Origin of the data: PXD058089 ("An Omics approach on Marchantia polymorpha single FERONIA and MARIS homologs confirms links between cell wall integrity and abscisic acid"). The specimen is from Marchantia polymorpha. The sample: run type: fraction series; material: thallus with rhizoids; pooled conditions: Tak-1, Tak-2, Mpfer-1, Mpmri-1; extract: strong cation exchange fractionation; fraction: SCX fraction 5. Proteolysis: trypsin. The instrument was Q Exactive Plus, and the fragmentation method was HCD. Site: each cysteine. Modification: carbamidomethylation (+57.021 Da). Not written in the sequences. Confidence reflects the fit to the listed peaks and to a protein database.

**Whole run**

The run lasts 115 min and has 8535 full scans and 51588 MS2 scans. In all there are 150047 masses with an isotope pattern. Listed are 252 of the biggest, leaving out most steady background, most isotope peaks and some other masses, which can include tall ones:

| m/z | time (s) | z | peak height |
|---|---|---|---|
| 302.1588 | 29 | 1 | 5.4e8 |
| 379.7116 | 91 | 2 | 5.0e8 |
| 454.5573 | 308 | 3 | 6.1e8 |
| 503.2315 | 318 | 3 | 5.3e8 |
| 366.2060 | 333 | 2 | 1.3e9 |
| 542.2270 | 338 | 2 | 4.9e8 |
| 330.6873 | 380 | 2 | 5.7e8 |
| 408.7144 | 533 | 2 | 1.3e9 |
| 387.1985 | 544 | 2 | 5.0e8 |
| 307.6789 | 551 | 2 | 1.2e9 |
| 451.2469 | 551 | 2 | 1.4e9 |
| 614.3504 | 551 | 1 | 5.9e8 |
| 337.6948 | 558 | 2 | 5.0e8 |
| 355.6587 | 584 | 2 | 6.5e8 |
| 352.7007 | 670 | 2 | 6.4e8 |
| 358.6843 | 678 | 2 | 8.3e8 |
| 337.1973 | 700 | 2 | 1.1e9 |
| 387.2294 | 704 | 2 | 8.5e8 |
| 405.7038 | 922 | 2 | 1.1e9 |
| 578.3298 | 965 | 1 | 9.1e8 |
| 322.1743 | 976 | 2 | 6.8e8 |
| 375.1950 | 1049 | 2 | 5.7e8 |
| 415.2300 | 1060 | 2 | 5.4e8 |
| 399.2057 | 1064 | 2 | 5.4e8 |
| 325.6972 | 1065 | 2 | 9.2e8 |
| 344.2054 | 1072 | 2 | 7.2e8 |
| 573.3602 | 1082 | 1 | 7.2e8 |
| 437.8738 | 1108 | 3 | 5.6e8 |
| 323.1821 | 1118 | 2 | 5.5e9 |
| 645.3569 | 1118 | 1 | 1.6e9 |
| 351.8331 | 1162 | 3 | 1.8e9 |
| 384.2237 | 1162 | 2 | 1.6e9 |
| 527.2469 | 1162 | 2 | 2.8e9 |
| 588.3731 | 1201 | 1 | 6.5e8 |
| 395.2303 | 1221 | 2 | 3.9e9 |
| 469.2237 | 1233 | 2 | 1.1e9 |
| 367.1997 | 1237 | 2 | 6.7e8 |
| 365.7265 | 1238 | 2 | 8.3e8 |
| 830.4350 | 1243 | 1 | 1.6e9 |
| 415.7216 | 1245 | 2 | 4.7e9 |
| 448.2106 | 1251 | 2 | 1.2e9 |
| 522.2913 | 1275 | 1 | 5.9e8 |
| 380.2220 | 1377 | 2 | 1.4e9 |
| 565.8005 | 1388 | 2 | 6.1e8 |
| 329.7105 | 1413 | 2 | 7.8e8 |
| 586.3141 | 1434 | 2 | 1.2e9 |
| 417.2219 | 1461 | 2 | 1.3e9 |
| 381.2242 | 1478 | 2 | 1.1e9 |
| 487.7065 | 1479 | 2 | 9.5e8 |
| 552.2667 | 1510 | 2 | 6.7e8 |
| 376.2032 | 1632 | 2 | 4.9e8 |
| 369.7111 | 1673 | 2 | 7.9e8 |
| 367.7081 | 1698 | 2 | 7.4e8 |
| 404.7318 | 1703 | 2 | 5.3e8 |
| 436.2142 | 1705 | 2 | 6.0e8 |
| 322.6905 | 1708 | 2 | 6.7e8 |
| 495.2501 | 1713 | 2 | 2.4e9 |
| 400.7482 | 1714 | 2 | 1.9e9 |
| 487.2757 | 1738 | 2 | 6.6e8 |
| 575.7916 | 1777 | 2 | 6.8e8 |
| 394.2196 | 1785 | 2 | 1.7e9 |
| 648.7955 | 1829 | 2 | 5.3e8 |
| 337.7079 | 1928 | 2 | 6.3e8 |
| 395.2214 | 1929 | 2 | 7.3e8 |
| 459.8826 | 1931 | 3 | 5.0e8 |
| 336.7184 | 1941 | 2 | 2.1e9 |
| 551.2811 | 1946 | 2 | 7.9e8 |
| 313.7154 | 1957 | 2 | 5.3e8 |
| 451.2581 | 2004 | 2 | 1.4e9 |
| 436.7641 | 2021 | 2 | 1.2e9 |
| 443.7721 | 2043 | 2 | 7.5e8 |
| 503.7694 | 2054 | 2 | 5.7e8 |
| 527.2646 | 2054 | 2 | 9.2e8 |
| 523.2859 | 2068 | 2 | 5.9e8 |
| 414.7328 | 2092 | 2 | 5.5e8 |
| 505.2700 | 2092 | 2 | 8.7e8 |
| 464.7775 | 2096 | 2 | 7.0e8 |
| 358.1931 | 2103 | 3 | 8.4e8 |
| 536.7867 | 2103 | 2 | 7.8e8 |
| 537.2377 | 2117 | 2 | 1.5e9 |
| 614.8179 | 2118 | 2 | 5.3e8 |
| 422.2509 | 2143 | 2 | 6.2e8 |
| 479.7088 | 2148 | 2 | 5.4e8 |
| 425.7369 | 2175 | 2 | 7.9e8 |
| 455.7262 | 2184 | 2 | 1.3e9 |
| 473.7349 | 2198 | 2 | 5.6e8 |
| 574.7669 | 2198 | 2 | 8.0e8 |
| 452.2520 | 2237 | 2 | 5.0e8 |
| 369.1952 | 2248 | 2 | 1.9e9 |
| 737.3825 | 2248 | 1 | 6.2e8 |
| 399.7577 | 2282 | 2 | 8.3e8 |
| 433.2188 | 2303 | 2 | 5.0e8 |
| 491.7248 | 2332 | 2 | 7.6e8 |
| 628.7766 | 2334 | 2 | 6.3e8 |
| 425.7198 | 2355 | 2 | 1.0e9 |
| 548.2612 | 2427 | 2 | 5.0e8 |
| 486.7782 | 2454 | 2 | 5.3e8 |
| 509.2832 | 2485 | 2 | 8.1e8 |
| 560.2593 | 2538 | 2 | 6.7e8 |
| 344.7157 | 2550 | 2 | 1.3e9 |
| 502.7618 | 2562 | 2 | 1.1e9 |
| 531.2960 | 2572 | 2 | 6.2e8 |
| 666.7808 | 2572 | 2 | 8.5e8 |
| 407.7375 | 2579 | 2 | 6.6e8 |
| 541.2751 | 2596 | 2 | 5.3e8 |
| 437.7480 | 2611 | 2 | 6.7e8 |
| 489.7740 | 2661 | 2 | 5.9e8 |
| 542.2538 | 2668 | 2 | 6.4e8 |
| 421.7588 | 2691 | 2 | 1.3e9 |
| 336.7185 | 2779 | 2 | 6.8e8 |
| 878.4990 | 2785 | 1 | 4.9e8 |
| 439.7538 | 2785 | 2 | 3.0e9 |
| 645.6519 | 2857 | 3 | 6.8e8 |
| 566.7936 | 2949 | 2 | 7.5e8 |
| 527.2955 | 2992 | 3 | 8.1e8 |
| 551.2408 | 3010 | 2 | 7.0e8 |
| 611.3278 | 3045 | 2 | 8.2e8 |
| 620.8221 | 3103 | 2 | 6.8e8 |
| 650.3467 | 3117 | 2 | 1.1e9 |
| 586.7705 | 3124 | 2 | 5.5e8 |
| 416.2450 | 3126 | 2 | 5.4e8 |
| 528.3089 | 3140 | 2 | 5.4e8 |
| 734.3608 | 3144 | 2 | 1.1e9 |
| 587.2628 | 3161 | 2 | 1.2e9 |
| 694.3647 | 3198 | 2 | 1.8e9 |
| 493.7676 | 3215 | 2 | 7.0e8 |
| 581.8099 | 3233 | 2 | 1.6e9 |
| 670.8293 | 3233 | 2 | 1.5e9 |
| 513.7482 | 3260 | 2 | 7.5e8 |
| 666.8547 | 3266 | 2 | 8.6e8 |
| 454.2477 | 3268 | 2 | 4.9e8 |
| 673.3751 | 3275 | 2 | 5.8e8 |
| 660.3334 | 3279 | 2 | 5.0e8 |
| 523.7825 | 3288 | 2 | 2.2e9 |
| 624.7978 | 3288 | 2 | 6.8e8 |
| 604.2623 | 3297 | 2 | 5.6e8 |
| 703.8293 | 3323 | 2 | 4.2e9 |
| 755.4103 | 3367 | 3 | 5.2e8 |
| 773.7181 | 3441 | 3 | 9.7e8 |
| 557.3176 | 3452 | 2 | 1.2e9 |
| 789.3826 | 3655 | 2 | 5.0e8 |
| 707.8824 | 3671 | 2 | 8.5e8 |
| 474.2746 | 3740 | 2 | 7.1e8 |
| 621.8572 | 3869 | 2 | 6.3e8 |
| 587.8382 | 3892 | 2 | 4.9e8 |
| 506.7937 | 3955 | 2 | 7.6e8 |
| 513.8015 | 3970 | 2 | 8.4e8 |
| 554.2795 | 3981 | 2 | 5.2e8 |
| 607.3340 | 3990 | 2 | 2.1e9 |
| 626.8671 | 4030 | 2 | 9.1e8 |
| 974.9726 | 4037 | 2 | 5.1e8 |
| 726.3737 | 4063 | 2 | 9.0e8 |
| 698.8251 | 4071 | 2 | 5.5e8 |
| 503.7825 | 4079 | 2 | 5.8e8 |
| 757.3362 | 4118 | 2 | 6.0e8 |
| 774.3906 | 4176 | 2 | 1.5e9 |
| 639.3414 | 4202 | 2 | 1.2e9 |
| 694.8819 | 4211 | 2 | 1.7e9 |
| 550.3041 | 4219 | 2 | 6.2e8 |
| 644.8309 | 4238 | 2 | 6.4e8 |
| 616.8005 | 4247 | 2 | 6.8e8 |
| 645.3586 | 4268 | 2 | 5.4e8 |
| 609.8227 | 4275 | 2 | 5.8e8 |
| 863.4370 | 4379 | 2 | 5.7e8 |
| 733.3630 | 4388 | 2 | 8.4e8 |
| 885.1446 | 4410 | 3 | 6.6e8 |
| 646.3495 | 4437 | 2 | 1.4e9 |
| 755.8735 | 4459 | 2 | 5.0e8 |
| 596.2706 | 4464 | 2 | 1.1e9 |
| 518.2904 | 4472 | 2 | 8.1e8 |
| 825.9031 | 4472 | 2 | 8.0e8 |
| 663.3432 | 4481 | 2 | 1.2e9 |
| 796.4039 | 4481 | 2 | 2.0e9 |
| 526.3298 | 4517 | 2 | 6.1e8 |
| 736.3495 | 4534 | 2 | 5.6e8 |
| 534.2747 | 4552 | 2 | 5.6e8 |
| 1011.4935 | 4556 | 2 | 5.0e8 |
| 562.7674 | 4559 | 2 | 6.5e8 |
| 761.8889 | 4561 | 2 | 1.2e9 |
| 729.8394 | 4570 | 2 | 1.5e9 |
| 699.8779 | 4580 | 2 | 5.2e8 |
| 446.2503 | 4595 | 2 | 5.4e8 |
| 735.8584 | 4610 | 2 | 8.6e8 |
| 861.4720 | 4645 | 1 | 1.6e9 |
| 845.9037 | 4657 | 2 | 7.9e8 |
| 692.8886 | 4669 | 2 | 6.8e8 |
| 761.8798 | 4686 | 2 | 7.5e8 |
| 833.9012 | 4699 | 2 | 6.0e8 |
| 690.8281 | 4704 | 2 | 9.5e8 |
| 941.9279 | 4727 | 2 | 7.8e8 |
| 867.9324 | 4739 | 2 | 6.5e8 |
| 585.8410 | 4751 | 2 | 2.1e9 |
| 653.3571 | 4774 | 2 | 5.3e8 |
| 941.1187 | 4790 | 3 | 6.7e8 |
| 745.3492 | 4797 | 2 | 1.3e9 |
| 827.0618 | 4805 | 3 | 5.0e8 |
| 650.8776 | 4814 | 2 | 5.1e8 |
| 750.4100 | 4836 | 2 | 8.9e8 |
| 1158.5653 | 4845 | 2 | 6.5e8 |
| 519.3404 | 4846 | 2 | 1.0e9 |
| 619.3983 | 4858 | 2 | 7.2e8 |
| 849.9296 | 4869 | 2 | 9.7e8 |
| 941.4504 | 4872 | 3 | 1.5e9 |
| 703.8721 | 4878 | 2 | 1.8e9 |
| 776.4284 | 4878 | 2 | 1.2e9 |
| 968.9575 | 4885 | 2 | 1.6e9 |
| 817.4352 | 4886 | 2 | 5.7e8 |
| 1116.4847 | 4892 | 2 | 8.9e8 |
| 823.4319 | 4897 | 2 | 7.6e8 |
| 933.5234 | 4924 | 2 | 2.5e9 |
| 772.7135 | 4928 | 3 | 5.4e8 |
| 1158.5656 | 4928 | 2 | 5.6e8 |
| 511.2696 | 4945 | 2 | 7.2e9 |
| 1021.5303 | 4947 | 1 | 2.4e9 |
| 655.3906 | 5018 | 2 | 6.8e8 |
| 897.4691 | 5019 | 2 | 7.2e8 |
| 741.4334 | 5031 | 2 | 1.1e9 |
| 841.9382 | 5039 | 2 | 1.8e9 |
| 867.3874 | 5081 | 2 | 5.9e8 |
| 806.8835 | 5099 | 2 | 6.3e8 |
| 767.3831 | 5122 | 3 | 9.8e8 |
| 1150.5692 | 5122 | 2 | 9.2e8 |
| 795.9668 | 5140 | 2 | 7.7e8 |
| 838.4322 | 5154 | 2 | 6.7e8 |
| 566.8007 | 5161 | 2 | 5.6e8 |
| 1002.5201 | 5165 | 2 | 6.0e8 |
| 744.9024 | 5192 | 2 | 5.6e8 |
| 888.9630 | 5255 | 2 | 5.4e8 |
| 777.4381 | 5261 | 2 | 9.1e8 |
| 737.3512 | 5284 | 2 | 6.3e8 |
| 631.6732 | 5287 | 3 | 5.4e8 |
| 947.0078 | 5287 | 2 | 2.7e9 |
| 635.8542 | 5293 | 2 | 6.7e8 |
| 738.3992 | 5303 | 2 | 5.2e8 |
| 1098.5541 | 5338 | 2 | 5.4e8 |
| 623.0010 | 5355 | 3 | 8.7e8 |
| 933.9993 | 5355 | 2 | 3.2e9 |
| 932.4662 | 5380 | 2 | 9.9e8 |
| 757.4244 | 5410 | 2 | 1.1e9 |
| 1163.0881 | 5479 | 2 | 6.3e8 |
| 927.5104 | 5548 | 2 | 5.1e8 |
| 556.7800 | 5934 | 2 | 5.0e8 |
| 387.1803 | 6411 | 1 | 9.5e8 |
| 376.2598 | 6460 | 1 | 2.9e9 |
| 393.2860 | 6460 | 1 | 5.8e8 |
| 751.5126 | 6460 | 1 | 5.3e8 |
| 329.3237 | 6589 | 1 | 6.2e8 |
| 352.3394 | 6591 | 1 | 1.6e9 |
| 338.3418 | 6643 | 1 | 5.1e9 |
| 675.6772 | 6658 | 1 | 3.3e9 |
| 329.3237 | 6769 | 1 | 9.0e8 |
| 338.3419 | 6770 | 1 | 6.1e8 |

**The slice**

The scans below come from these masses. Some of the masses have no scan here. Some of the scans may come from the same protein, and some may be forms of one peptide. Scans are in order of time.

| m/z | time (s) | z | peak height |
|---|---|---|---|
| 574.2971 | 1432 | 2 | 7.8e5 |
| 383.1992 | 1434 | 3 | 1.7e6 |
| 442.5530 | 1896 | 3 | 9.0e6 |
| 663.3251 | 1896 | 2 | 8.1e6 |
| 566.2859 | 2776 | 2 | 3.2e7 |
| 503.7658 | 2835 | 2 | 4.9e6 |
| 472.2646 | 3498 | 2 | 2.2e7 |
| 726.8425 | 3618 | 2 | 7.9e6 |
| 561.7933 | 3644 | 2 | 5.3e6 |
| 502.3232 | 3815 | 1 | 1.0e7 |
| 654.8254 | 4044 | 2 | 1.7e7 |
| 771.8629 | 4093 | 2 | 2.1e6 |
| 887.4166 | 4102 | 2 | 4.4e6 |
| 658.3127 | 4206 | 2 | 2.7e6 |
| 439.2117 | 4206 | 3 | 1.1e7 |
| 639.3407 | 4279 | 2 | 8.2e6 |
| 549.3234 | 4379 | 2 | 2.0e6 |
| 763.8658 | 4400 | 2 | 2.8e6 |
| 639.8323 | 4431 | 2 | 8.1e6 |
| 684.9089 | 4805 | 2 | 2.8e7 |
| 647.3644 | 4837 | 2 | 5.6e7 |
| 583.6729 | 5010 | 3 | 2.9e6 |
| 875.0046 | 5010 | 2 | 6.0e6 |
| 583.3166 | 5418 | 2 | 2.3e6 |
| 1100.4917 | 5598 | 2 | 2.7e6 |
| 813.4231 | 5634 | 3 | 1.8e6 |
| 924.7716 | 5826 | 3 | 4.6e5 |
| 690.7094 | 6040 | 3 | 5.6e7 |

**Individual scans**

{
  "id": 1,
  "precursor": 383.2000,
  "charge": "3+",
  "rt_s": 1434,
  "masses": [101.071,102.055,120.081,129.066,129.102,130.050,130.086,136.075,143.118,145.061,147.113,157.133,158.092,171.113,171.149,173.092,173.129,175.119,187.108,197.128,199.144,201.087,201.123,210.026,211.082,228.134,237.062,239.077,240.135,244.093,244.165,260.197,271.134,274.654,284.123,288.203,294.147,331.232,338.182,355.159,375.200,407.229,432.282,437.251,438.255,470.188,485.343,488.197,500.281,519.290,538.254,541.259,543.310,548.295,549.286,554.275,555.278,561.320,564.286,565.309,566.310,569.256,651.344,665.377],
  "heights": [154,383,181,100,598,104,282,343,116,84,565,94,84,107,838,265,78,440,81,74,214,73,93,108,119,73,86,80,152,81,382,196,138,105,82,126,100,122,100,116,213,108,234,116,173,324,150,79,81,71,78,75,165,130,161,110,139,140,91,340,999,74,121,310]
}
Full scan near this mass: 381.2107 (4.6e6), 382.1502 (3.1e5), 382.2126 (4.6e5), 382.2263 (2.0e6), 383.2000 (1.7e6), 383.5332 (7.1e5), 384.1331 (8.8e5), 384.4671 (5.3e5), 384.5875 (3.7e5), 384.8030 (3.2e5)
Assignments: 102.055 is a1, 129.102 is y1-H2O, 130.086 is y1-NH3, 147.113 is y1, 240.135 is b2-H2O, 260.197 is y2, 331.232 is y3, 355.159 is b3-H2O, 432.282 is y4, 470.188 is b4-H2O, 488.197 is b4, 543.310 is y5-H2O, 561.320 is y5, 569.256 is b5-H2O
Proposed peptides: {"EKDDVETAIK": "firm"}

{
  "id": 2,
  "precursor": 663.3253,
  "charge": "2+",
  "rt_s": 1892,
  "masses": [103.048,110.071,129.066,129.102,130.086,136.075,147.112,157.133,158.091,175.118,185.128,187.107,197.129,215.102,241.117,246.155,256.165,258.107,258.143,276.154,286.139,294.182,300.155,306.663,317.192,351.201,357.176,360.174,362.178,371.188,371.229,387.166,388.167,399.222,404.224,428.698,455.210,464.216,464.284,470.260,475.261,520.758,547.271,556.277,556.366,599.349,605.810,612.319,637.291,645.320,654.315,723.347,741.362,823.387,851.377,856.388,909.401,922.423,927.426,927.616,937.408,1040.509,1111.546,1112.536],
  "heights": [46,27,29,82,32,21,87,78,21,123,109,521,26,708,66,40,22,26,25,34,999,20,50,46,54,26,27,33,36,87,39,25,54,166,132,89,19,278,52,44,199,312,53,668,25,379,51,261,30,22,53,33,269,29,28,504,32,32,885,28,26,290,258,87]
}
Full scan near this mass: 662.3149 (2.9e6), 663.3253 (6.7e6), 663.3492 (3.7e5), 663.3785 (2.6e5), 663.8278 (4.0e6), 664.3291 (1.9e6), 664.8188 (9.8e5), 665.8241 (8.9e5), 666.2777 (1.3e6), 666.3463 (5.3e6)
Assignments: 110.071 is imm. H, 157.133 is internal-AL-CO, 158.091 is y1-NH3, 175.118 is y1, 185.128 is internal-AL, 187.107 is a2, 215.102 is b2, 246.155 is y2, 256.165 is internal-ALA, 258.143 is a3, 286.139 is b3, 300.155 is internal-LAD, 306.663 is y6++, 317.192 is y3, 362.178 is y7-H2O++, 371.188 is y7++, 371.229 is a4, 399.222 is b4, 404.224 is y4, 428.698 is y8++, 455.210 is y9-H2O++, 464.216 is y9++, 470.260 is b5, 475.261 is y5, 520.758 is y10++, 547.271 is y11-H2O++, 556.277 is y11++, 605.810 is y12++, 612.319 is y6, 654.315 is precursor-H2O++, 723.347 is y7-H2O, 741.362 is y7, 856.388 is y8, 922.423 is b9, 927.426 is y9, 1040.509 is y10, 1111.546 is y11
Proposed peptides: {"DVALADEHASAAR": "firm"}

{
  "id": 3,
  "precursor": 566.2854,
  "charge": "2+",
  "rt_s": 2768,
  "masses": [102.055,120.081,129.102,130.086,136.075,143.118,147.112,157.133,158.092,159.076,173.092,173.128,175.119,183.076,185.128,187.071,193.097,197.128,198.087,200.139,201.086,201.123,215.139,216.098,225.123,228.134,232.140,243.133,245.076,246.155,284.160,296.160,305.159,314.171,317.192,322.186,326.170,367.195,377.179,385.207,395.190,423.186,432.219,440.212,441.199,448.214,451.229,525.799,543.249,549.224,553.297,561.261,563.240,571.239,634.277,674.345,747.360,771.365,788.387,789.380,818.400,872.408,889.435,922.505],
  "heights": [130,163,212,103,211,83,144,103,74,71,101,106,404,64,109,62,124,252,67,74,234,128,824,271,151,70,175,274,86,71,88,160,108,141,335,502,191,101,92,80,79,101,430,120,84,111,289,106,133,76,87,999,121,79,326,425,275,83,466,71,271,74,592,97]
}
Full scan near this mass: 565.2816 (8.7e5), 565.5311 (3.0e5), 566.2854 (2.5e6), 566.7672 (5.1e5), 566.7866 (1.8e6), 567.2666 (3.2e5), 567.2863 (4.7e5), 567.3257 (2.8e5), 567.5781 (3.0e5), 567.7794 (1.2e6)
Assignments: 102.055 is a1, 158.092 is y1-NH3, 173.092 is a2, 175.119 is y1, 183.076 is b2-H2O, 201.086 is b2, 232.140 is y2, 296.160 is b3-H2O, 314.171 is b3, 367.195 is b4-H2O, 385.207 is b4, 448.214 is y4, 563.240 is y5, 634.277 is y6, 747.360 is y7, 818.400 is y8
Proposed peptides: {"EALALADTDGR": "firm"}
Likely interfering peptide: ELTNIEDAAR [z=2] - 243.133 is b2, 246.155 is y2, 317.192 is y3, 432.219 is y4, 561.261 is y5, 674.345 is y6, 788.387 is y7, 889.435 is y8

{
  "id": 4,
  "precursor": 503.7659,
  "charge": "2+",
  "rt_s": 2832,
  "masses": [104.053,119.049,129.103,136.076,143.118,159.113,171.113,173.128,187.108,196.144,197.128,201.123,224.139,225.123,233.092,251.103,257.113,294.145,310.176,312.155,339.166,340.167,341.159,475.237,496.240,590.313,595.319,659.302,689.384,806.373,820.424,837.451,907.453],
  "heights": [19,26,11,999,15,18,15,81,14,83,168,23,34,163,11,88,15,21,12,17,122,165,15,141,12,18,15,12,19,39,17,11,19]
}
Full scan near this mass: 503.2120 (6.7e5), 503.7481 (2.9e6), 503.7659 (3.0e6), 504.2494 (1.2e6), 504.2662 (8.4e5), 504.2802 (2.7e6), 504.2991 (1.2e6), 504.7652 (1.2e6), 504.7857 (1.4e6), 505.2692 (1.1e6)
Assignments: 104.053 is imm. M, 129.103 is y1-H2O, 159.113 is a2, 187.108 is b2, 590.313 is y5, 689.384 is y6, 820.424 is y7, 907.453 is y8
Proposed peptides: {"VSMVDLQSK": "good"}

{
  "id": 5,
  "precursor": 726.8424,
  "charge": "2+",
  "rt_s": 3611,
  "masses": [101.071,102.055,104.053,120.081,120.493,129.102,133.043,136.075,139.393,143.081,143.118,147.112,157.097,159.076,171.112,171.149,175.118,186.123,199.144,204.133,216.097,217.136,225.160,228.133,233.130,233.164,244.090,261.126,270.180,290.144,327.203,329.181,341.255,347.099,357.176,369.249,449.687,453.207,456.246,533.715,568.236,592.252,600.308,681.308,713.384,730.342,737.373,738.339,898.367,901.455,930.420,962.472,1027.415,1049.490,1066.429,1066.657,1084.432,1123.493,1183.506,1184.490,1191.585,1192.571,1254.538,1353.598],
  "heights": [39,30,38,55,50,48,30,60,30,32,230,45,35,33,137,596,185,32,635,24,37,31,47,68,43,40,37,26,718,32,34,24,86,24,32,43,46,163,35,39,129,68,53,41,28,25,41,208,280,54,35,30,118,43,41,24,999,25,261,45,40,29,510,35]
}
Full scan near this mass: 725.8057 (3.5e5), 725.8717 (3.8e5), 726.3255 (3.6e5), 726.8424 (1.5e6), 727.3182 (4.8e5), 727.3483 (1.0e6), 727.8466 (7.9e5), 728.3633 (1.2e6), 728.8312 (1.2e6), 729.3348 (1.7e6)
Assignments: 102.055 is imm. E, 129.102 is internal-VG-CO, 133.043 is imm. C(cam), 136.075 is imm. Y, 143.118 is internal-VA-CO, 157.097 is internal-VG, 171.112 is internal-VA, 171.149 is a2, 175.118 is y1, 199.144 is b2, 228.133 is internal-AVG, 270.180 is b3, 290.144 is y2, 327.203 is internal-VAVG, 341.255 is a4, 347.099 is internal-GEC, 357.176 is internal-AVGE, 369.249 is b4, 449.687 is y7++, 453.207 is y3, 533.715 is y9-H2O++, 568.236 is y4, 592.252 is y10++, 681.308 is y5, 738.339 is y6, 898.367 is y7, 1027.415 is y8, 1066.429 is y9-H2O, 1084.432 is y9, 1183.506 is y10, 1254.538 is y11, 1353.598 is y12
Proposed peptides: {"VVAVGECGLDYDR": "firm"}

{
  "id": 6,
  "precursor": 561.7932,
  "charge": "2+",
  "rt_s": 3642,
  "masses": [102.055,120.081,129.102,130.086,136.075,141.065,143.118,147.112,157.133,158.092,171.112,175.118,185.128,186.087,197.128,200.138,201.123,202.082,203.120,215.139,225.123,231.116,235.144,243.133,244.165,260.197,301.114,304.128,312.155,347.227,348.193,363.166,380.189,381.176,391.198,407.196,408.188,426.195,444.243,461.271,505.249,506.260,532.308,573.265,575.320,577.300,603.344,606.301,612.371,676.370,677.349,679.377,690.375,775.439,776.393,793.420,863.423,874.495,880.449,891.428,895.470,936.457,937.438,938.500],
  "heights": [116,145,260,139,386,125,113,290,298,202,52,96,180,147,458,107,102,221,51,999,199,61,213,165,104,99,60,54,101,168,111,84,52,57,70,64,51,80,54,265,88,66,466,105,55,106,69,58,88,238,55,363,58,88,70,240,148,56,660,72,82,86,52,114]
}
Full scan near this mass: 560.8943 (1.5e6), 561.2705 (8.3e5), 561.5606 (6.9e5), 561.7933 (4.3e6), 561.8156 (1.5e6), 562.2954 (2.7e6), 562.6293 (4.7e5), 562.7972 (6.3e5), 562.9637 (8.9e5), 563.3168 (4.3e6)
Assignments: 102.055 is a1, 120.081 is imm. F, 129.102 is y1-H2O, 130.086 is y1-NH3, 147.112 is y1, 158.092 is internal-AN-CO, 186.087 is internal-AN, 201.123 is internal-LS, 202.082 is internal-SN, 215.139 is a2, 225.123 is b2-H2O, 243.133 is b2, 260.197 is y2, 312.155 is b3-H2O, 347.227 is y3, 426.195 is b4-H2O, 444.243 is y4-NH3, 461.271 is y4, 532.308 is y5, 573.265 is b5-H2O, 679.377 is y6, 776.393 is y7-NH3, 793.420 is y7, 863.423 is y8-NH3, 880.449 is y8
Proposed peptides: {"ELSNFANSLK": "firm"}

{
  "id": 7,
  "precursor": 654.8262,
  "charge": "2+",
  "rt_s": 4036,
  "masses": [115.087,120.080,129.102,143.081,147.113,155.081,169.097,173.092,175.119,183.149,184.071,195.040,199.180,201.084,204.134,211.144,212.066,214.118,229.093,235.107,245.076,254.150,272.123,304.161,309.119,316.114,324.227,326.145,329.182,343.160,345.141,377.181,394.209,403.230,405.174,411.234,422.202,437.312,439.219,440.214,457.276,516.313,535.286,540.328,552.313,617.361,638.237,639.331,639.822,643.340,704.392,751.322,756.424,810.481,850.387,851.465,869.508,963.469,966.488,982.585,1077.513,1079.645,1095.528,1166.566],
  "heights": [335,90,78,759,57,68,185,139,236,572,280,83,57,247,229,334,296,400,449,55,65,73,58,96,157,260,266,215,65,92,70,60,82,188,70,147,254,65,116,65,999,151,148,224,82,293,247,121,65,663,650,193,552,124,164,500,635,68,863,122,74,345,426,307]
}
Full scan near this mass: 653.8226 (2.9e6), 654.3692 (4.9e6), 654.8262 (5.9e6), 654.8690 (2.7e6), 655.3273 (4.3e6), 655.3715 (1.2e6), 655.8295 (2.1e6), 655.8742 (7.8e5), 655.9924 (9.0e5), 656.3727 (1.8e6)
Assignments: 115.087 is a2, 120.080 is imm. F, 143.081 is b2, 175.119 is y1, 214.118 is b3, 272.123 is internal-AAE, 304.161 is y2, 316.114 is internal-AED, 343.160 is b4, 403.230 is y3, 516.313 is y4, 617.361 is y5, 704.392 is y6, 851.465 is y7, 966.488 is y8, 1077.513 is y9-H2O, 1095.528 is y9, 1166.566 is y10
Proposed peptides: {"AAAEDFSTIVER": "firm"}

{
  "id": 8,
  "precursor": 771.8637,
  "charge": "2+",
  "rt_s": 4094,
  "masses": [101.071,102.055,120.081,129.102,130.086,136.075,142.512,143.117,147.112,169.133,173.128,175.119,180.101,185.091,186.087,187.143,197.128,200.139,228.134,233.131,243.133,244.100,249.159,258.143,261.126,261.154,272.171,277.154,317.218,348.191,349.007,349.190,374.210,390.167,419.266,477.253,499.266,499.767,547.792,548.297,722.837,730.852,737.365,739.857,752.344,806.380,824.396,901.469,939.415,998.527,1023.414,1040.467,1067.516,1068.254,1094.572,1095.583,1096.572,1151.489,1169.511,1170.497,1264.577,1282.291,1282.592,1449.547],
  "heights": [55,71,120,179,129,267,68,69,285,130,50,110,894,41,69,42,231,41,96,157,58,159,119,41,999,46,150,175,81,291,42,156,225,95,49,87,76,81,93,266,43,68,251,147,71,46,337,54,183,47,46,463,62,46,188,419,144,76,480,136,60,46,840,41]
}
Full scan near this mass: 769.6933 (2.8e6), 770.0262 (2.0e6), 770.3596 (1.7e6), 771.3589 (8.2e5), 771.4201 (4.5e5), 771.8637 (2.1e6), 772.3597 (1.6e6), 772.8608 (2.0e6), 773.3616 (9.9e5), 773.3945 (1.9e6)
Assignments: 102.055 is imm. E, 129.102 is y1-H2O, 130.086 is y1-NH3, 136.075 is imm. Y, 147.112 is y1, 185.091 is internal-SP, 197.128 is b2-CH4SO, 233.131 is a2, 243.133 is internal-IE, 261.126 is b2, 317.218 is y3, 374.210 is b3, 390.167 is internal-M[+15.9949]IE, 477.253 is y4, 737.365 is y6, 739.857 is precursor-CH4SO++, 806.380 is y7-H2O, 824.396 is y7, 939.415 is y8, 1040.467 is y9, 1151.489 is y10-H2O, 1169.511 is y10, 1264.577 is y11-H2O, 1282.592 is y11
Proposed peptides: {"LM[+15.9949]IETDSPYCGIK": "firm"}

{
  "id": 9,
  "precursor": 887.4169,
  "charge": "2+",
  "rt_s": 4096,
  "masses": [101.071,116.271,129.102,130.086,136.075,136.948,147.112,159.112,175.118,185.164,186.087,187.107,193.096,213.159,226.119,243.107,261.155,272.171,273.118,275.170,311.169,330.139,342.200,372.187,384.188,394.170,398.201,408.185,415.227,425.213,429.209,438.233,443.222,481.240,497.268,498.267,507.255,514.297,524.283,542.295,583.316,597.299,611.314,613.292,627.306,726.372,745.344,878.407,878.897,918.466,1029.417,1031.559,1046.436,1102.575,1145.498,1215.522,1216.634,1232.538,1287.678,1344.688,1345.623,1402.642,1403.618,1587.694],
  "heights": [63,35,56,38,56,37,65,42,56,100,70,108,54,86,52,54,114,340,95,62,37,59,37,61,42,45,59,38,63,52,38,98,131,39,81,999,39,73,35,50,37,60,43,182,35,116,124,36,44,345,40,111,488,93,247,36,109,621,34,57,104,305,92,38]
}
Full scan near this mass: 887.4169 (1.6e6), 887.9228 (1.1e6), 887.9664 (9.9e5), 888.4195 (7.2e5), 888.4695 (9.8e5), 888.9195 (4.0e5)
Assignments: 101.071 is imm. Q, 159.112 is a2, 175.118 is y1, 186.087 is internal-GQ, 187.107 is b2, 226.119 is b3-H2O, 243.107 is internal-GQG, 272.171 is y2, 273.118 is internal-SGQ, 330.139 is internal-SGQG, 372.187 is b4, 384.188 is y3-NH3, 429.209 is b5, 481.240 is y4-NH3, 498.267 is y4, 514.297 is a6, 524.283 is b6-H2O, 542.295 is b6, 611.314 is b7-H2O, 613.292 is y5, 726.372 is y6, 878.407 is precursor-H2O++, 878.897 is precursor-NH3++, 1029.417 is y8-NH3, 1046.436 is y8, 1145.498 is y9, 1215.522 is y10-NH3, 1232.538 is y10, 1345.623 is y11, 1402.642 is y12
Proposed peptides: {"VSGQGLSVCCIDPEPR": "firm"}

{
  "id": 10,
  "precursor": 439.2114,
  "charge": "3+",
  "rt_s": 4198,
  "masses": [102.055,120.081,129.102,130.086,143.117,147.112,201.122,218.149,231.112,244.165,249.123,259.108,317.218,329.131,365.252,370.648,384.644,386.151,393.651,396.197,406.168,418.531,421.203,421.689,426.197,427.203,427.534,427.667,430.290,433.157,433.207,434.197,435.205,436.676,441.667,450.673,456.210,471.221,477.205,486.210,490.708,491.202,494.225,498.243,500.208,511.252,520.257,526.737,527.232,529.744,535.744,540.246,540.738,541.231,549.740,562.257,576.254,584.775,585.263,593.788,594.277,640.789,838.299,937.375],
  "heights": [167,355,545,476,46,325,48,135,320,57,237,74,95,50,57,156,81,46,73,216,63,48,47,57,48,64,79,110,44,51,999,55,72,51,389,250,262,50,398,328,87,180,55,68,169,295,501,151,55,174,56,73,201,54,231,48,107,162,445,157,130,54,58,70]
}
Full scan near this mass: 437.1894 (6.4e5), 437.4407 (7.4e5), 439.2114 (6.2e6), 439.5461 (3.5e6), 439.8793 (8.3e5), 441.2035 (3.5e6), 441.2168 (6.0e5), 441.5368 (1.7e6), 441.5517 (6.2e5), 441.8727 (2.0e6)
Assignments: 102.055 is a1, 120.081 is imm. F, 129.102 is y1-H2O, 130.086 is y1-NH3, 147.112 is y1, 201.122 is y2-NH3, 218.149 is y2, 249.123 is a2, 259.108 is b2-H2O, 317.218 is y3, 396.197 is y11+++, 426.197 is y8-H2O++, 433.207 is precursor-H2O+++, 435.205 is y8++, 511.252 is y10-H2O++, 520.257 is y10++, 593.788 is y11++
Proposed peptides: {"EFGLTAENVVAK with a calcium ion in place of two protons (+37.947 Da) (unlocalised)": "good"}

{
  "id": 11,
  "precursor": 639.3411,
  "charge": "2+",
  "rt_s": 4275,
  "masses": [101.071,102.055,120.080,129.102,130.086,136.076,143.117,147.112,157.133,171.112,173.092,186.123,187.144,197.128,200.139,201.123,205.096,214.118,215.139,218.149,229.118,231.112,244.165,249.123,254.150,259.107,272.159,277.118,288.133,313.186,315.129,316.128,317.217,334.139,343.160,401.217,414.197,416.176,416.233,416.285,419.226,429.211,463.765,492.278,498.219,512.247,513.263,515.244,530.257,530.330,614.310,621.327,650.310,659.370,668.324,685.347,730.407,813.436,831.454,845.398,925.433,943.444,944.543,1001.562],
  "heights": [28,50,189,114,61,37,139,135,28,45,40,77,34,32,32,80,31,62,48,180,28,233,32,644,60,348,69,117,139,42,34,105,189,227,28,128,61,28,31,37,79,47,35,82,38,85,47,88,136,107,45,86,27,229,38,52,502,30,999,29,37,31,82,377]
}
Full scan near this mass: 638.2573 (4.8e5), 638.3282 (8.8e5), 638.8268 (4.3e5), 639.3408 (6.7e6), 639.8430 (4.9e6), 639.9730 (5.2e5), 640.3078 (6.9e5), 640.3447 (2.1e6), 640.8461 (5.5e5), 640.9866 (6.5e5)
Compared with scan 10, the neutral mass is about 37.94 Da lighter. The peaks in common include scan 10's y1, y2 and y3. Moved by the same mass, divided by the ion's charge: scan 10's y8++ to 416.233.
Assignments: 102.055 is a1, 120.080 is imm. F, 129.102 is y1-H2O, 130.086 is y1-NH3, 143.117 is internal-GL-CO, 147.112 is y1, 171.112 is internal-GL, 173.092 is internal-TA, 186.123 is internal-NV-CO, 187.144 is internal-LT-CO, 197.128 is internal-LT-H2O, 200.139 is y2-H2O, 201.123 is y2-NH3, 205.096 is internal-FG, 214.118 is internal-NV, 215.139 is internal-LT, 218.149 is y2, 249.123 is a2, 254.150 is internal-GLT-H2O, 259.107 is b2-H2O, 272.159 is internal-GLT, 277.118 is b2, 313.186 is internal-NVV, 315.129 is internal-AEN, 316.128 is b3-H2O, 317.217 is y3, 334.139 is b3, 343.160 is internal-ENV, 414.197 is internal-AENV, 416.176 is internal-TAEN, 416.233 is y8++, 416.285 is y4, 419.226 is internal-FGLT, 429.211 is b4-H2O, 463.765 is y9-H2O++, 492.278 is y10-H2O++, 530.257 is b5-H2O, 530.330 is y5, 659.370 is y6, 730.407 is y7, 831.454 is y8, 943.444 is b9-H2O, 944.543 is y9, 1001.562 is y10
Proposed peptides: {"EFGLTAENVVAK": "firm"}

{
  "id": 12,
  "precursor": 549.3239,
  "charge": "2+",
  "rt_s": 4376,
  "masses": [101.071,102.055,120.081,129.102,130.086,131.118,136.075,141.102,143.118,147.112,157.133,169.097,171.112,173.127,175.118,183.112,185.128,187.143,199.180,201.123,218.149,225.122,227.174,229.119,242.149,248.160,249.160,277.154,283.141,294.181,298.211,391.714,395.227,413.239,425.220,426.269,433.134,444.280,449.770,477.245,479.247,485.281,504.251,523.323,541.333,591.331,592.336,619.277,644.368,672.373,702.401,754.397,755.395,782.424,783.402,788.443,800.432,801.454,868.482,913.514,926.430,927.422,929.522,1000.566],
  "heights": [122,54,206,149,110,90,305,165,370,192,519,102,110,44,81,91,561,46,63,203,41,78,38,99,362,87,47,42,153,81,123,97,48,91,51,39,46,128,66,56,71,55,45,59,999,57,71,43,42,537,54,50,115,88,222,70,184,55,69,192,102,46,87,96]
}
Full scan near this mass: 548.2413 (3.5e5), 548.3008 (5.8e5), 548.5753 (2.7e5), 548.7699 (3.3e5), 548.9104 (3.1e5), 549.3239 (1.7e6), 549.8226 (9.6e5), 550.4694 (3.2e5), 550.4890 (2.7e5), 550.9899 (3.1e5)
Assignments: 101.071 is imm. Q, 129.102 is y1-H2O, 130.086 is y1-NH3, 147.112 is y1, 157.133 is a2, 173.127 is internal-VT-CO, 183.112 is internal-VT-H2O, 185.128 is b2, 199.180 is internal-LL-CO, 201.123 is internal-VT, 227.174 is internal-LL, 242.149 is internal-LQ, 248.160 is y2, 294.181 is internal-PPV, 298.211 is b3, 391.714 is y7-H2O++, 395.227 is internal-PPVT, 425.220 is internal-MPPV, 426.269 is b4, 444.280 is y4, 523.323 is y5-H2O, 541.333 is y5, 672.373 is y6, 782.424 is y7-H2O, 783.402 is y7-NH3, 800.432 is y7, 913.514 is y8
Proposed peptides: {"ALLQMPPVTK": "firm"}

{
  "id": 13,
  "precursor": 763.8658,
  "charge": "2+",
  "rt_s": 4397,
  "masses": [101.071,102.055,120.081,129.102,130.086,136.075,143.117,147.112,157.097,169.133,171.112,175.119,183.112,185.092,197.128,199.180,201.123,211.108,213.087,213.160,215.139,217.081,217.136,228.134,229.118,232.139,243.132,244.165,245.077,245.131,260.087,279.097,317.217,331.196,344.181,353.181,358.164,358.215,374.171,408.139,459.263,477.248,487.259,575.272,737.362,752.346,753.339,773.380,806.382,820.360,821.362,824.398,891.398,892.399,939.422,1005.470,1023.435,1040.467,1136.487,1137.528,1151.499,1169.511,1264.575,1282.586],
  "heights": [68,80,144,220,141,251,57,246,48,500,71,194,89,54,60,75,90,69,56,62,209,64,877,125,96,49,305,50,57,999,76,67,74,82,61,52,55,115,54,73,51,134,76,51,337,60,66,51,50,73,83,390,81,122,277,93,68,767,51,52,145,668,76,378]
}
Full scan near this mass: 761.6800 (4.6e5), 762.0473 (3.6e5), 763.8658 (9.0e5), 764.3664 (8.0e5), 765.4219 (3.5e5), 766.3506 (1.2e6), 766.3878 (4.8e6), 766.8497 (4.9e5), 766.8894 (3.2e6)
Against scan 8, the neutral mass is about 16.00 Da lighter. The peaks in common include that scan's y3, y4, y6, y7, y8, y9, y10 and y11. Moved by the same mass: scan 8's b2 to 245.131, b3 to 358.215.
Assignments: 102.055 is imm. E, 129.102 is y1-H2O, 130.086 is y1-NH3, 136.075 is imm. Y, 143.117 is internal-GI-CO, 147.112 is y1, 157.097 is internal-SP-CO, 171.112 is internal-GI, 185.092 is internal-SP, 215.139 is internal-IE-CO, 217.081 is internal-TD, 217.136 is a2, 243.132 is internal-IE, 245.131 is b2, 317.217 is y3, 344.181 is internal-IET, 358.215 is b3, 374.171 is internal-MIE, 459.263 is a4, 477.248 is y4, 487.259 is b4, 737.362 is y6, 806.382 is y7-H2O, 824.398 is y7, 939.422 is y8, 1023.435 is y9-NH3, 1040.467 is y9, 1151.499 is y10-H2O, 1169.511 is y10, 1264.575 is y11-H2O, 1282.586 is y11
Proposed peptides: {"LMIETDSPYCGIK": "firm"}

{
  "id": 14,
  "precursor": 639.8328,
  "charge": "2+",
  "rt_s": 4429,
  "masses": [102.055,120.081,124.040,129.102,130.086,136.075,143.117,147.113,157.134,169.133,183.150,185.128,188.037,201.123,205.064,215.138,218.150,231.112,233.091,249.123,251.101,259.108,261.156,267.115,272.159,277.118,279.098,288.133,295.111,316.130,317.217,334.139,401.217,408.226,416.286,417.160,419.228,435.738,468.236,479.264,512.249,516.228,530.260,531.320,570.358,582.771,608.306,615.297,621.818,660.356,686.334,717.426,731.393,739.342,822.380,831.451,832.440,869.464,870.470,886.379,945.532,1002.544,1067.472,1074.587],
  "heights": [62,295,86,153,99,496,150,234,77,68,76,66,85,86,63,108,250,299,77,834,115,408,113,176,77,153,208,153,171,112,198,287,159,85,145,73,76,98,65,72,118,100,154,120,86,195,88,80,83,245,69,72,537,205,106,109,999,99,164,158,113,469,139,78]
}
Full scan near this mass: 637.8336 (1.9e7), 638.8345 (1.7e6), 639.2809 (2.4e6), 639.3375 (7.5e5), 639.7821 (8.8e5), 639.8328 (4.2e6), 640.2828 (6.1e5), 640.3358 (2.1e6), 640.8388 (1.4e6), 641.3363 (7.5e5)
Compared with scan 11, the neutral mass is about 0.98 Da heavier. The peaks in common include that scan's b2, b3, y1, y2, y3 and y4. Moved by the same mass: that scan's y6 to 660.356, y7 to 731.393, y8 to 832.440, y9 to 945.532, y10 to 1002.544.
Assignments: 102.055 is a1, 120.081 is imm. F, 129.102 is y1-H2O, 130.086 is y1-NH3, 147.113 is y1, 201.123 is y2-NH3, 215.138 is internal-LT, 218.150 is y2, 249.123 is a2, 259.108 is b2-H2O, 272.159 is internal-GLT, 277.118 is b2, 316.130 is b3-H2O, 317.217 is y3, 334.139 is b3, 416.286 is y4, 417.160 is internal-TAEN[+0.9840], 419.228 is internal-FGLT, 530.260 is b5-H2O, 660.356 is y6, 731.393 is y7, 832.440 is y8, 945.532 is y9, 1002.544 is y10
Proposed peptides: {"EFGLTAEN[+0.9840]VVAK": "firm"}

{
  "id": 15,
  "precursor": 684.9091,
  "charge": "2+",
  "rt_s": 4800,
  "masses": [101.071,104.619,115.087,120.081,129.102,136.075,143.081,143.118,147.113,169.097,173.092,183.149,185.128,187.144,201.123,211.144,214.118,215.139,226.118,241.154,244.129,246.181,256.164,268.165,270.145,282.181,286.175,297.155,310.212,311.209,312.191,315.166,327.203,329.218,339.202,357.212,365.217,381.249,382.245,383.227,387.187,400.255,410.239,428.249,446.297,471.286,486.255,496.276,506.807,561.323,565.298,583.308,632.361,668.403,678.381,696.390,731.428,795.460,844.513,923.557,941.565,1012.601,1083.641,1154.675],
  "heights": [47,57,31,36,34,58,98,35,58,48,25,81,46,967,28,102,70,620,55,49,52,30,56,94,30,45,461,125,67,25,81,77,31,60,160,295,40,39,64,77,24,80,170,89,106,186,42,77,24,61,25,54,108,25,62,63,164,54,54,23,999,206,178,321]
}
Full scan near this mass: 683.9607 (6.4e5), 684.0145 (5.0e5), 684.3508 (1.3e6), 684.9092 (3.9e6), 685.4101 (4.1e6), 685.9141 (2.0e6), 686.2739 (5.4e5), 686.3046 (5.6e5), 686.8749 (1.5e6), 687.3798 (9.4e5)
Assignments: 115.087 is internal-AA-CO, 129.102 is y1-H2O, 143.081 is internal-AA, 147.113 is y1, 169.097 is internal-AP, 183.149 is internal-PI-CO, 185.128 is internal-LA, 187.144 is a2, 201.123 is internal-SL, 211.144 is internal-PI, 214.118 is internal-AAA, 215.139 is b2, 246.181 is y2, 256.164 is internal-LAA, 268.165 is b3-H2O, 282.181 is internal-API, 286.175 is b3, 310.212 is internal-PIV, 327.203 is internal-LAAA, 329.218 is a4, 339.202 is b4-H2O, 357.212 is b4, 381.249 is internal-APIV, 387.187 is internal-ADSL, 400.255 is a5, 410.239 is b5-H2O, 428.249 is b5, 446.297 is y4, 471.286 is y9++, 496.276 is internal-PIVAD, 506.807 is y10++, 561.323 is y5, 583.308 is internal-PIVADS, 632.361 is y6, 731.428 is y7, 844.513 is y8, 923.557 is y9-H2O, 941.565 is y9, 1012.601 is y10, 1083.641 is y11, 1154.675 is y12
Proposed peptides: {"TLAAAPIVADSLVK": "firm"}

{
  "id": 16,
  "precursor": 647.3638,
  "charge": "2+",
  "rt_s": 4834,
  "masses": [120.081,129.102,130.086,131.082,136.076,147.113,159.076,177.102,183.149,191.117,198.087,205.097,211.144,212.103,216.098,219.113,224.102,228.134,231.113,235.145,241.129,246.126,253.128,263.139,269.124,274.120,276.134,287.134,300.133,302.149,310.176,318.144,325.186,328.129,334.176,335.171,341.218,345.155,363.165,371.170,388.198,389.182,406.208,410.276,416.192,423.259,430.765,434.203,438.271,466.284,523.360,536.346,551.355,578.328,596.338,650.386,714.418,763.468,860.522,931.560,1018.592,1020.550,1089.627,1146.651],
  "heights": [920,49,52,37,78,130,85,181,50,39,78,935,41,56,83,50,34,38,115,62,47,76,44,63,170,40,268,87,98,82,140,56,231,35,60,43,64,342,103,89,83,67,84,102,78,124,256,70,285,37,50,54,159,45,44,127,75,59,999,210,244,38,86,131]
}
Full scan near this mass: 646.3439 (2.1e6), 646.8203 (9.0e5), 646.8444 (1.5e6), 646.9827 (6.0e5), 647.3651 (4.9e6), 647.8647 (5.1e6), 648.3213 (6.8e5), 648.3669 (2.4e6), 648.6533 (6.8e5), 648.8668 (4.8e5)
Assignments: 120.081 is imm. F, 129.102 is y1-H2O, 130.086 is y1-NH3, 131.082 is internal-AS-CO, 136.076 is imm. Y, 147.113 is y1, 159.076 is internal-AS, 177.102 is a2, 183.149 is internal-PI-CO, 198.087 is internal-GAS-H2O, 205.097 is b2, 211.144 is internal-PI, 216.098 is internal-GAS, 228.134 is internal-IN, 276.134 is b3, 287.134 is internal-GASA, 310.176 is y2, 325.186 is internal-PIN, 335.171 is a4, 341.218 is internal-INI, 345.155 is b4-H2O, 363.165 is b4, 406.208 is a5, 416.192 is b5-H2O, 423.259 is y3, 430.765 is y7++, 434.203 is b5, 438.271 is internal-PINI, 466.284 is y8++, 536.346 is y4, 551.355 is internal-PINIL, 650.386 is y5, 714.418 is internal-PINILY, 763.468 is y6, 860.522 is y7, 931.560 is y8, 1018.592 is y9, 1089.627 is y10, 1146.651 is y11
Proposed peptides: {"FGASAPINILYK": "firm"}

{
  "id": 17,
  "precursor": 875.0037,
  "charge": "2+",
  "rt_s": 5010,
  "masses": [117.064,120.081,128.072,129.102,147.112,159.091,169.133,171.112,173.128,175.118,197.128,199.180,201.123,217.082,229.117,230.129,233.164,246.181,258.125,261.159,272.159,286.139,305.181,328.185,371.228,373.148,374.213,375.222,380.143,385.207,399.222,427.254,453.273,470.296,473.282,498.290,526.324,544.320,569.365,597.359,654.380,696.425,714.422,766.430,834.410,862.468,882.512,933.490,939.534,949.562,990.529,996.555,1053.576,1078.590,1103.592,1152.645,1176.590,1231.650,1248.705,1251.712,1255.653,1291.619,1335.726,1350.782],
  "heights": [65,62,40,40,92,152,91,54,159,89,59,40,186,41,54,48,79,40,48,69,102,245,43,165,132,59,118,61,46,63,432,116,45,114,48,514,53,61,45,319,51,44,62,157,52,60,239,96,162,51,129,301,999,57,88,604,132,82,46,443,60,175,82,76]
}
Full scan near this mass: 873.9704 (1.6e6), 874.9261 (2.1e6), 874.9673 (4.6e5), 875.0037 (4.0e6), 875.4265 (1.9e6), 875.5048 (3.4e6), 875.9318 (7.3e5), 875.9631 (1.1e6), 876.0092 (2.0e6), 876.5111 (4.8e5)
Assignments: 171.112 is b2, 175.118 is y1, 201.123 is internal-DL-CO, 229.117 is internal-DL, 286.139 is b3, 328.185 is internal-VDL, 371.228 is a4, 374.213 is y3, 399.222 is b4, 427.254 is internal-VDLV, 470.296 is a5, 473.282 is y4, 498.290 is b5, 544.320 is y5, 569.365 is a6, 597.359 is b6, 696.425 is b7, 714.422 is y7, 882.512 is y9, 939.534 is y10, 996.555 is y11, 1053.576 is y12, 1152.645 is y13, 1251.712 is y14, 1350.782 is y15
Proposed peptides: {"AVDLVVVGGGPAGLAVAQR": "firm"}

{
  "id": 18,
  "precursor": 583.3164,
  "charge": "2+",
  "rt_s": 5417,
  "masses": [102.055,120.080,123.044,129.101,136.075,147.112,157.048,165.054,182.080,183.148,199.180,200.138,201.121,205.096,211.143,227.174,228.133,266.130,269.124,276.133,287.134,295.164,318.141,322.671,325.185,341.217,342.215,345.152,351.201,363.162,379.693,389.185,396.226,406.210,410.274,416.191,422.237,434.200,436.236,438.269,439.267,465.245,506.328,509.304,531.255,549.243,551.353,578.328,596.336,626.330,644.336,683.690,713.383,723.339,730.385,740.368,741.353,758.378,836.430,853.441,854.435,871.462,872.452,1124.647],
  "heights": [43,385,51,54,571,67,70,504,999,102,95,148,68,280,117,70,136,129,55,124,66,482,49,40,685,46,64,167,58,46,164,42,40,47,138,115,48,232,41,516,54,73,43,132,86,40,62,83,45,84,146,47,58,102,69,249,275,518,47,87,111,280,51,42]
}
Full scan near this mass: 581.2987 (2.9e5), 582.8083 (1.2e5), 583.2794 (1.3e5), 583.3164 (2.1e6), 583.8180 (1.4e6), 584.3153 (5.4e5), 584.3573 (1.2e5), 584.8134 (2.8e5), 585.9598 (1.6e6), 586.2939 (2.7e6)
Compared with scan 16, the neutral mass is about 128.09 Da lighter. Recurring here: that scan's b2, b3, b4 and b5. Moved by the same mass: scan 16's y2 to 182.080 (y1 here), y3 to 295.164 (y2 here).
Assignments: 120.080 is imm. F, 136.075 is imm. Y, 182.080 is y1, 183.148 is internal-PI-CO, 199.180 is internal-IL-CO, 200.138 is internal-IN-CO, 205.096 is b2, 211.143 is internal-PI, 227.174 is internal-IL, 228.133 is internal-IN, 276.133 is b3, 287.134 is internal-GASA, 295.164 is y2, 325.185 is internal-PIN, 341.217 is internal-INI, 345.152 is b4-H2O, 363.162 is b4, 416.191 is b5-H2O, 434.200 is b5, 438.269 is internal-PINI, 531.255 is b6, 551.353 is internal-PINIL, 626.330 is b7-H2O, 644.336 is b7, 730.385 is a8, 740.368 is b8-H2O, 741.353 is b8-NH3, 758.378 is b8, 854.435 is b9-NH3, 871.462 is b9
Proposed peptides: {"FGASAPINILY": "firm"}

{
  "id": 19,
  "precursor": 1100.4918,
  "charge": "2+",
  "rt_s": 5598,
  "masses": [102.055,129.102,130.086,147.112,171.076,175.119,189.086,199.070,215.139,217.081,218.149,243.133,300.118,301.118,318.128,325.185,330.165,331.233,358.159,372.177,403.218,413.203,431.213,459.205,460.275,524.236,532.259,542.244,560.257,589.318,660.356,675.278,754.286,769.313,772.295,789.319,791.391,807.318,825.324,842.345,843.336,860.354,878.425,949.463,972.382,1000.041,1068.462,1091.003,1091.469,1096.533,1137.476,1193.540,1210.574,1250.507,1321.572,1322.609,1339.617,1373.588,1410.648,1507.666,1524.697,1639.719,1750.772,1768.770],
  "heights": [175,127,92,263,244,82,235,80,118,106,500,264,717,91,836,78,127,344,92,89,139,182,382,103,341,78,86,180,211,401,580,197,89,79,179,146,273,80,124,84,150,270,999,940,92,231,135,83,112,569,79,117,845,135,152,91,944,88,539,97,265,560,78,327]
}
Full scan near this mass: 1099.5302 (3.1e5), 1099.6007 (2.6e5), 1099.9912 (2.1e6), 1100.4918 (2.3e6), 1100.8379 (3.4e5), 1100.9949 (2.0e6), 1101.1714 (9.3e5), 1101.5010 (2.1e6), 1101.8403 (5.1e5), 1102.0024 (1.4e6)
Assignments: 102.055 is imm. E, 129.102 is y1-H2O, 130.086 is y1-NH3, 147.112 is y1, 171.076 is b2-H2O, 189.086 is b2, 199.070 is internal-SE-H2O, 215.139 is internal-EL-CO, 217.081 is internal-SE, 218.149 is y2, 243.133 is internal-EL, 300.118 is b3-H2O, 318.128 is b3, 330.165 is internal-SEL, 331.233 is y3, 358.159 is internal-LED, 372.177 is internal-ELE, 403.218 is a4, 413.203 is b4-H2O, 431.213 is b4, 459.205 is internal-SELE, 460.275 is y4, 532.259 is a5, 542.244 is b5-H2O, 560.257 is b5, 589.318 is y5, 660.356 is y6, 675.278 is b6, 772.295 is b7-NH3, 789.319 is b7, 791.391 is y7, 842.345 is b8-H2O, 843.336 is b8-NH3, 860.354 is b8, 878.425 is y8, 949.463 is y9, 972.382 is b9-NH3, 1091.469 is precursor-NH3++, 1096.533 is y10, 1193.540 is y11-NH3, 1210.574 is y11, 1250.507 is b11, 1339.617 is y12, 1410.648 is y13, 1507.666 is y14-NH3, 1524.697 is y14, 1639.719 is y15, 1750.772 is y16-H2O, 1768.770 is y16
Proposed peptides: {"TSELEDNAENFASMAEELAK with an M+1 precursor": "firm"}

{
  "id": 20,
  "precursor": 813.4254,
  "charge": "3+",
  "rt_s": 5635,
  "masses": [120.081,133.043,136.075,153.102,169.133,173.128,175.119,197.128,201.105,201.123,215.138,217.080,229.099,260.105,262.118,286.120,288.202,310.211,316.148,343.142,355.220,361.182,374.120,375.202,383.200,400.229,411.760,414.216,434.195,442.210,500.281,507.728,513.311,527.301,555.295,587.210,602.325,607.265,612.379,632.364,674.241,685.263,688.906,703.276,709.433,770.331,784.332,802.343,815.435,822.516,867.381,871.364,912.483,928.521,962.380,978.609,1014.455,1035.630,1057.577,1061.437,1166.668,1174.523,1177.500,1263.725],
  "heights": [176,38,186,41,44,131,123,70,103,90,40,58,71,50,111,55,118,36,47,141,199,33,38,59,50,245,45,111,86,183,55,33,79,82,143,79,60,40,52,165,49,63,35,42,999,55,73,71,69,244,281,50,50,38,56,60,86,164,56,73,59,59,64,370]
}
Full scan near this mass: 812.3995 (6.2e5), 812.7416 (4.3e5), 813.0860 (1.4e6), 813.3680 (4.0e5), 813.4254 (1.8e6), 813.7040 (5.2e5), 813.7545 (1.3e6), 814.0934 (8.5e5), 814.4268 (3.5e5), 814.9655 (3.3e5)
Assignments: 133.043 is imm. C(cam), 169.133 is internal-PV-CO, 173.128 is a2, 175.119 is y1, 197.128 is internal-PV, 201.105 is internal-PM-CO, 201.123 is b2, 229.099 is internal-PM, 260.105 is internal-VC, 286.120 is internal-PMG, 310.211 is internal-VIP, 343.142 is internal-PMGG, 355.220 is y6++, 374.120 is internal-EED, 383.200 is y3-NH3, 400.229 is y3, 411.760 is y7++, 442.210 is internal-PMGGV, 513.311 is y4, 555.295 is internal-PMGGVL, 612.379 is y5, 632.364 is y12++, 685.263 is b6-H2O, 688.906 is y13++, 703.276 is b6, 709.433 is y6, 784.332 is b7-H2O, 802.343 is b7, 822.516 is y7, 962.380 is b8, 978.609 is y9, 1035.630 is y10, 1061.437 is b9, 1166.668 is y11, 1174.523 is b10, 1263.725 is y12
Proposed peptides: {"SIEEDEVCVIPMGGVLPVIPQR with an M+1 precursor": "firm"}

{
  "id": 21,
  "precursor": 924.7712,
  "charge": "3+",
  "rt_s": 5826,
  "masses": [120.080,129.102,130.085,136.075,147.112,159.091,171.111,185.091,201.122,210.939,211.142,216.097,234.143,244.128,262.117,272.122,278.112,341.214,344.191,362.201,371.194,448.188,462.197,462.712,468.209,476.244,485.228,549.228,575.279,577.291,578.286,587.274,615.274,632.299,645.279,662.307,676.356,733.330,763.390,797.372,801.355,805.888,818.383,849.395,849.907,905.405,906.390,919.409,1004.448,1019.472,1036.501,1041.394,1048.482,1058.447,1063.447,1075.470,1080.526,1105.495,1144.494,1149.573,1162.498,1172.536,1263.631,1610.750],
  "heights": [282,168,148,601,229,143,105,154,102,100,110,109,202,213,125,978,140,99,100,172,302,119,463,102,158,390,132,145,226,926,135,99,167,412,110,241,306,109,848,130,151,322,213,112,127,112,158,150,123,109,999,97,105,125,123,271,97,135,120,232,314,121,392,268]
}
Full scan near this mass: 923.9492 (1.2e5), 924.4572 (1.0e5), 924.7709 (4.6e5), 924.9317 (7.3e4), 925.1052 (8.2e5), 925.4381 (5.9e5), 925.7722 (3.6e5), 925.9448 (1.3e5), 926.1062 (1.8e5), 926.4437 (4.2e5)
Assignments: 120.080 is imm. F, 129.102 is y1-H2O, 130.085 is y1-NH3, 136.075 is imm. Y, 147.112 is y1, 159.091 is imm. W, 185.091 is internal-SP, 201.122 is internal-VT, 216.097 is internal-TN, 234.143 is y2, 244.128 is a3, 262.117 is internal-NF, 272.122 is b3, 278.112 is internal-YN, 341.214 is internal-NLL, 344.191 is y3-H2O, 362.201 is y3, 371.194 is b4, 462.197 is internal-PSYN, 468.209 is b5-NH3, 476.244 is y4, 485.228 is b5, 575.279 is internal-PSYNL, 577.291 is y5, 615.274 is b6-NH3, 632.299 is b6, 676.356 is y6, 763.390 is y7, 797.372 is y14-NH3++, 801.355 is b7-NH3, 805.888 is y14++, 818.383 is b7, 849.395 is y15++, 905.405 is y8-H2O, 906.390 is y8-NH3, 1004.448 is b9, 1019.472 is y9-NH3, 1036.501 is y9, 1058.447 is b10-NH3, 1075.470 is b10, 1144.494 is b11-H2O, 1149.573 is y10, 1162.498 is b11, 1263.631 is y11, 1610.750 is y14
Proposed peptides: {"DGVVNFWDAASPSYNLLCSVTNQSK": "firm"}

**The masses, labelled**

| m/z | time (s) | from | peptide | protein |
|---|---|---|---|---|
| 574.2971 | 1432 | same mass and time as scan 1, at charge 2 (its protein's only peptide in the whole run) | EKDDVETAIK | Translation initiation factor IF-2, chloroplastic (A0A176W5D8) (rests on one peptide) |
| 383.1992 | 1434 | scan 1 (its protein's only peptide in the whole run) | EKDDVETAIK | Translation initiation factor IF-2, chloroplastic (A0A176W5D8) (rests on one peptide) |
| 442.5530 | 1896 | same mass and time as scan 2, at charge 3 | DVALADEHASAAR | V-SNARE coiled-coil homology domain-containing protein (A0A176VS82) |
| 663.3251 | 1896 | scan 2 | DVALADEHASAAR | V-SNARE coiled-coil homology domain-containing protein (A0A176VS82) |
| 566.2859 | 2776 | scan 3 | EALALADTDGR | TatD related DNase (A0AAF6BMJ4) |
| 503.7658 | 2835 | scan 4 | VSMVDLQSK | V-SNARE coiled-coil homology domain-containing protein (A0A176VS82) |
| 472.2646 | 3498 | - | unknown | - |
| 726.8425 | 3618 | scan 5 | VVAVGECGLDYDR | TatD related DNase (A0AAF6BMJ4) |
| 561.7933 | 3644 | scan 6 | ELSNFANSLK | V-SNARE coiled-coil homology domain-containing protein (A0A176VS82) |
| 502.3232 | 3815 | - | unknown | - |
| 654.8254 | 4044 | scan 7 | AAAEDFSTIVER | TatD related DNase (A0AAF6BMJ4) |
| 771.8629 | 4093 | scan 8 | LM[+15.9949]IETDSPYCGIK | TatD related DNase (A0AAF6BMJ4) |
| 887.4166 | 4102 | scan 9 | VSGQGLSVCCIDPEPR | lycopene beta-cyclase (A0A176VI81) |
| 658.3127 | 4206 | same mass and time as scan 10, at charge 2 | EFGLTAENVVAK with a calcium ion in place of two protons (+37.947 Da); the site is not settled | transketolase (A0A176VV86) |
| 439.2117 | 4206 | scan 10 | EFGLTAENVVAK with a calcium ion in place of two protons (+37.947 Da) (unlocalised) | transketolase (A0A176VV86) |
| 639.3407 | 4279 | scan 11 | EFGLTAENVVAK | transketolase (A0A176VV86) |
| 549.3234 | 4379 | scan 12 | ALLQMPPVTK | V-SNARE coiled-coil homology domain-containing protein (A0A176VS82) |
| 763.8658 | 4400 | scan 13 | LMIETDSPYCGIK | TatD related DNase (A0AAF6BMJ4) |
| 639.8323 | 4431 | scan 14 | EFGLTAEN[+0.9840]VVAK | transketolase (A0A176VV86) |
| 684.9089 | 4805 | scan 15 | TLAAAPIVADSLVK | lycopene beta-cyclase (A0A176VI81) |
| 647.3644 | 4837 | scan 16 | FGASAPINILYK | transketolase (A0A176VV86) |
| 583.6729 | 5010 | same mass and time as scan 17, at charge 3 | AVDLVVVGGGPAGLAVAQR | lycopene beta-cyclase (A0A176VI81) |
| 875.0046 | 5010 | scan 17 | AVDLVVVGGGPAGLAVAQR | lycopene beta-cyclase (A0A176VI81) |
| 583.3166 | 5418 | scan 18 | FGASAPINILY | transketolase (A0A176VV86) |
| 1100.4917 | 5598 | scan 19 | TSELEDNAENFASMAEELAK with an M+1 precursor | V-SNARE coiled-coil homology domain-containing protein (A0A176VS82) |
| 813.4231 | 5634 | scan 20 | SIEEDEVCVIPMGGVLPVIPQR with an M+1 precursor | lycopene beta-cyclase (A0A176VI81) |
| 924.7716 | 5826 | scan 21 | DGVVNFWDAASPSYNLLCSVTNQSK | V-SNARE coiled-coil homology domain-containing protein (A0A176VS82) |
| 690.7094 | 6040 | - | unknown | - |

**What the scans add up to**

- Scans 2, 4, 6, 12, 19 and 21: 6 peptides of V-SNARE coiled-coil homology domain-containing protein (AXG93_4776s1060, A0A176VS82). These scans cover residues 211-220, 469-478, 522-546, 643-651, 929-941 and 1115-1134 of its 1144 residues.
- Scans 3, 5, 7, 8 and 13: 4 peptides of TatD related DNase (Mp_6g01840, A0AAF6BMJ4). These scans cover residues 59-69, 110-122, 155-166 and 221-233 of its 321 residues.
- Scans 9, 15, 17 and 20: 4 peptides of lycopene beta-cyclase (AXG93_517s1030, A0A176VI81). These scans cover residues 112-146, 358-379 and 401-414 of its 562 residues.
- Scans 10, 11, 14, 16 and 18: 3 peptides of transketolase (AXG93_3340s1130, A0A176VV86). These scans cover residues 849-872 of its 877 residues.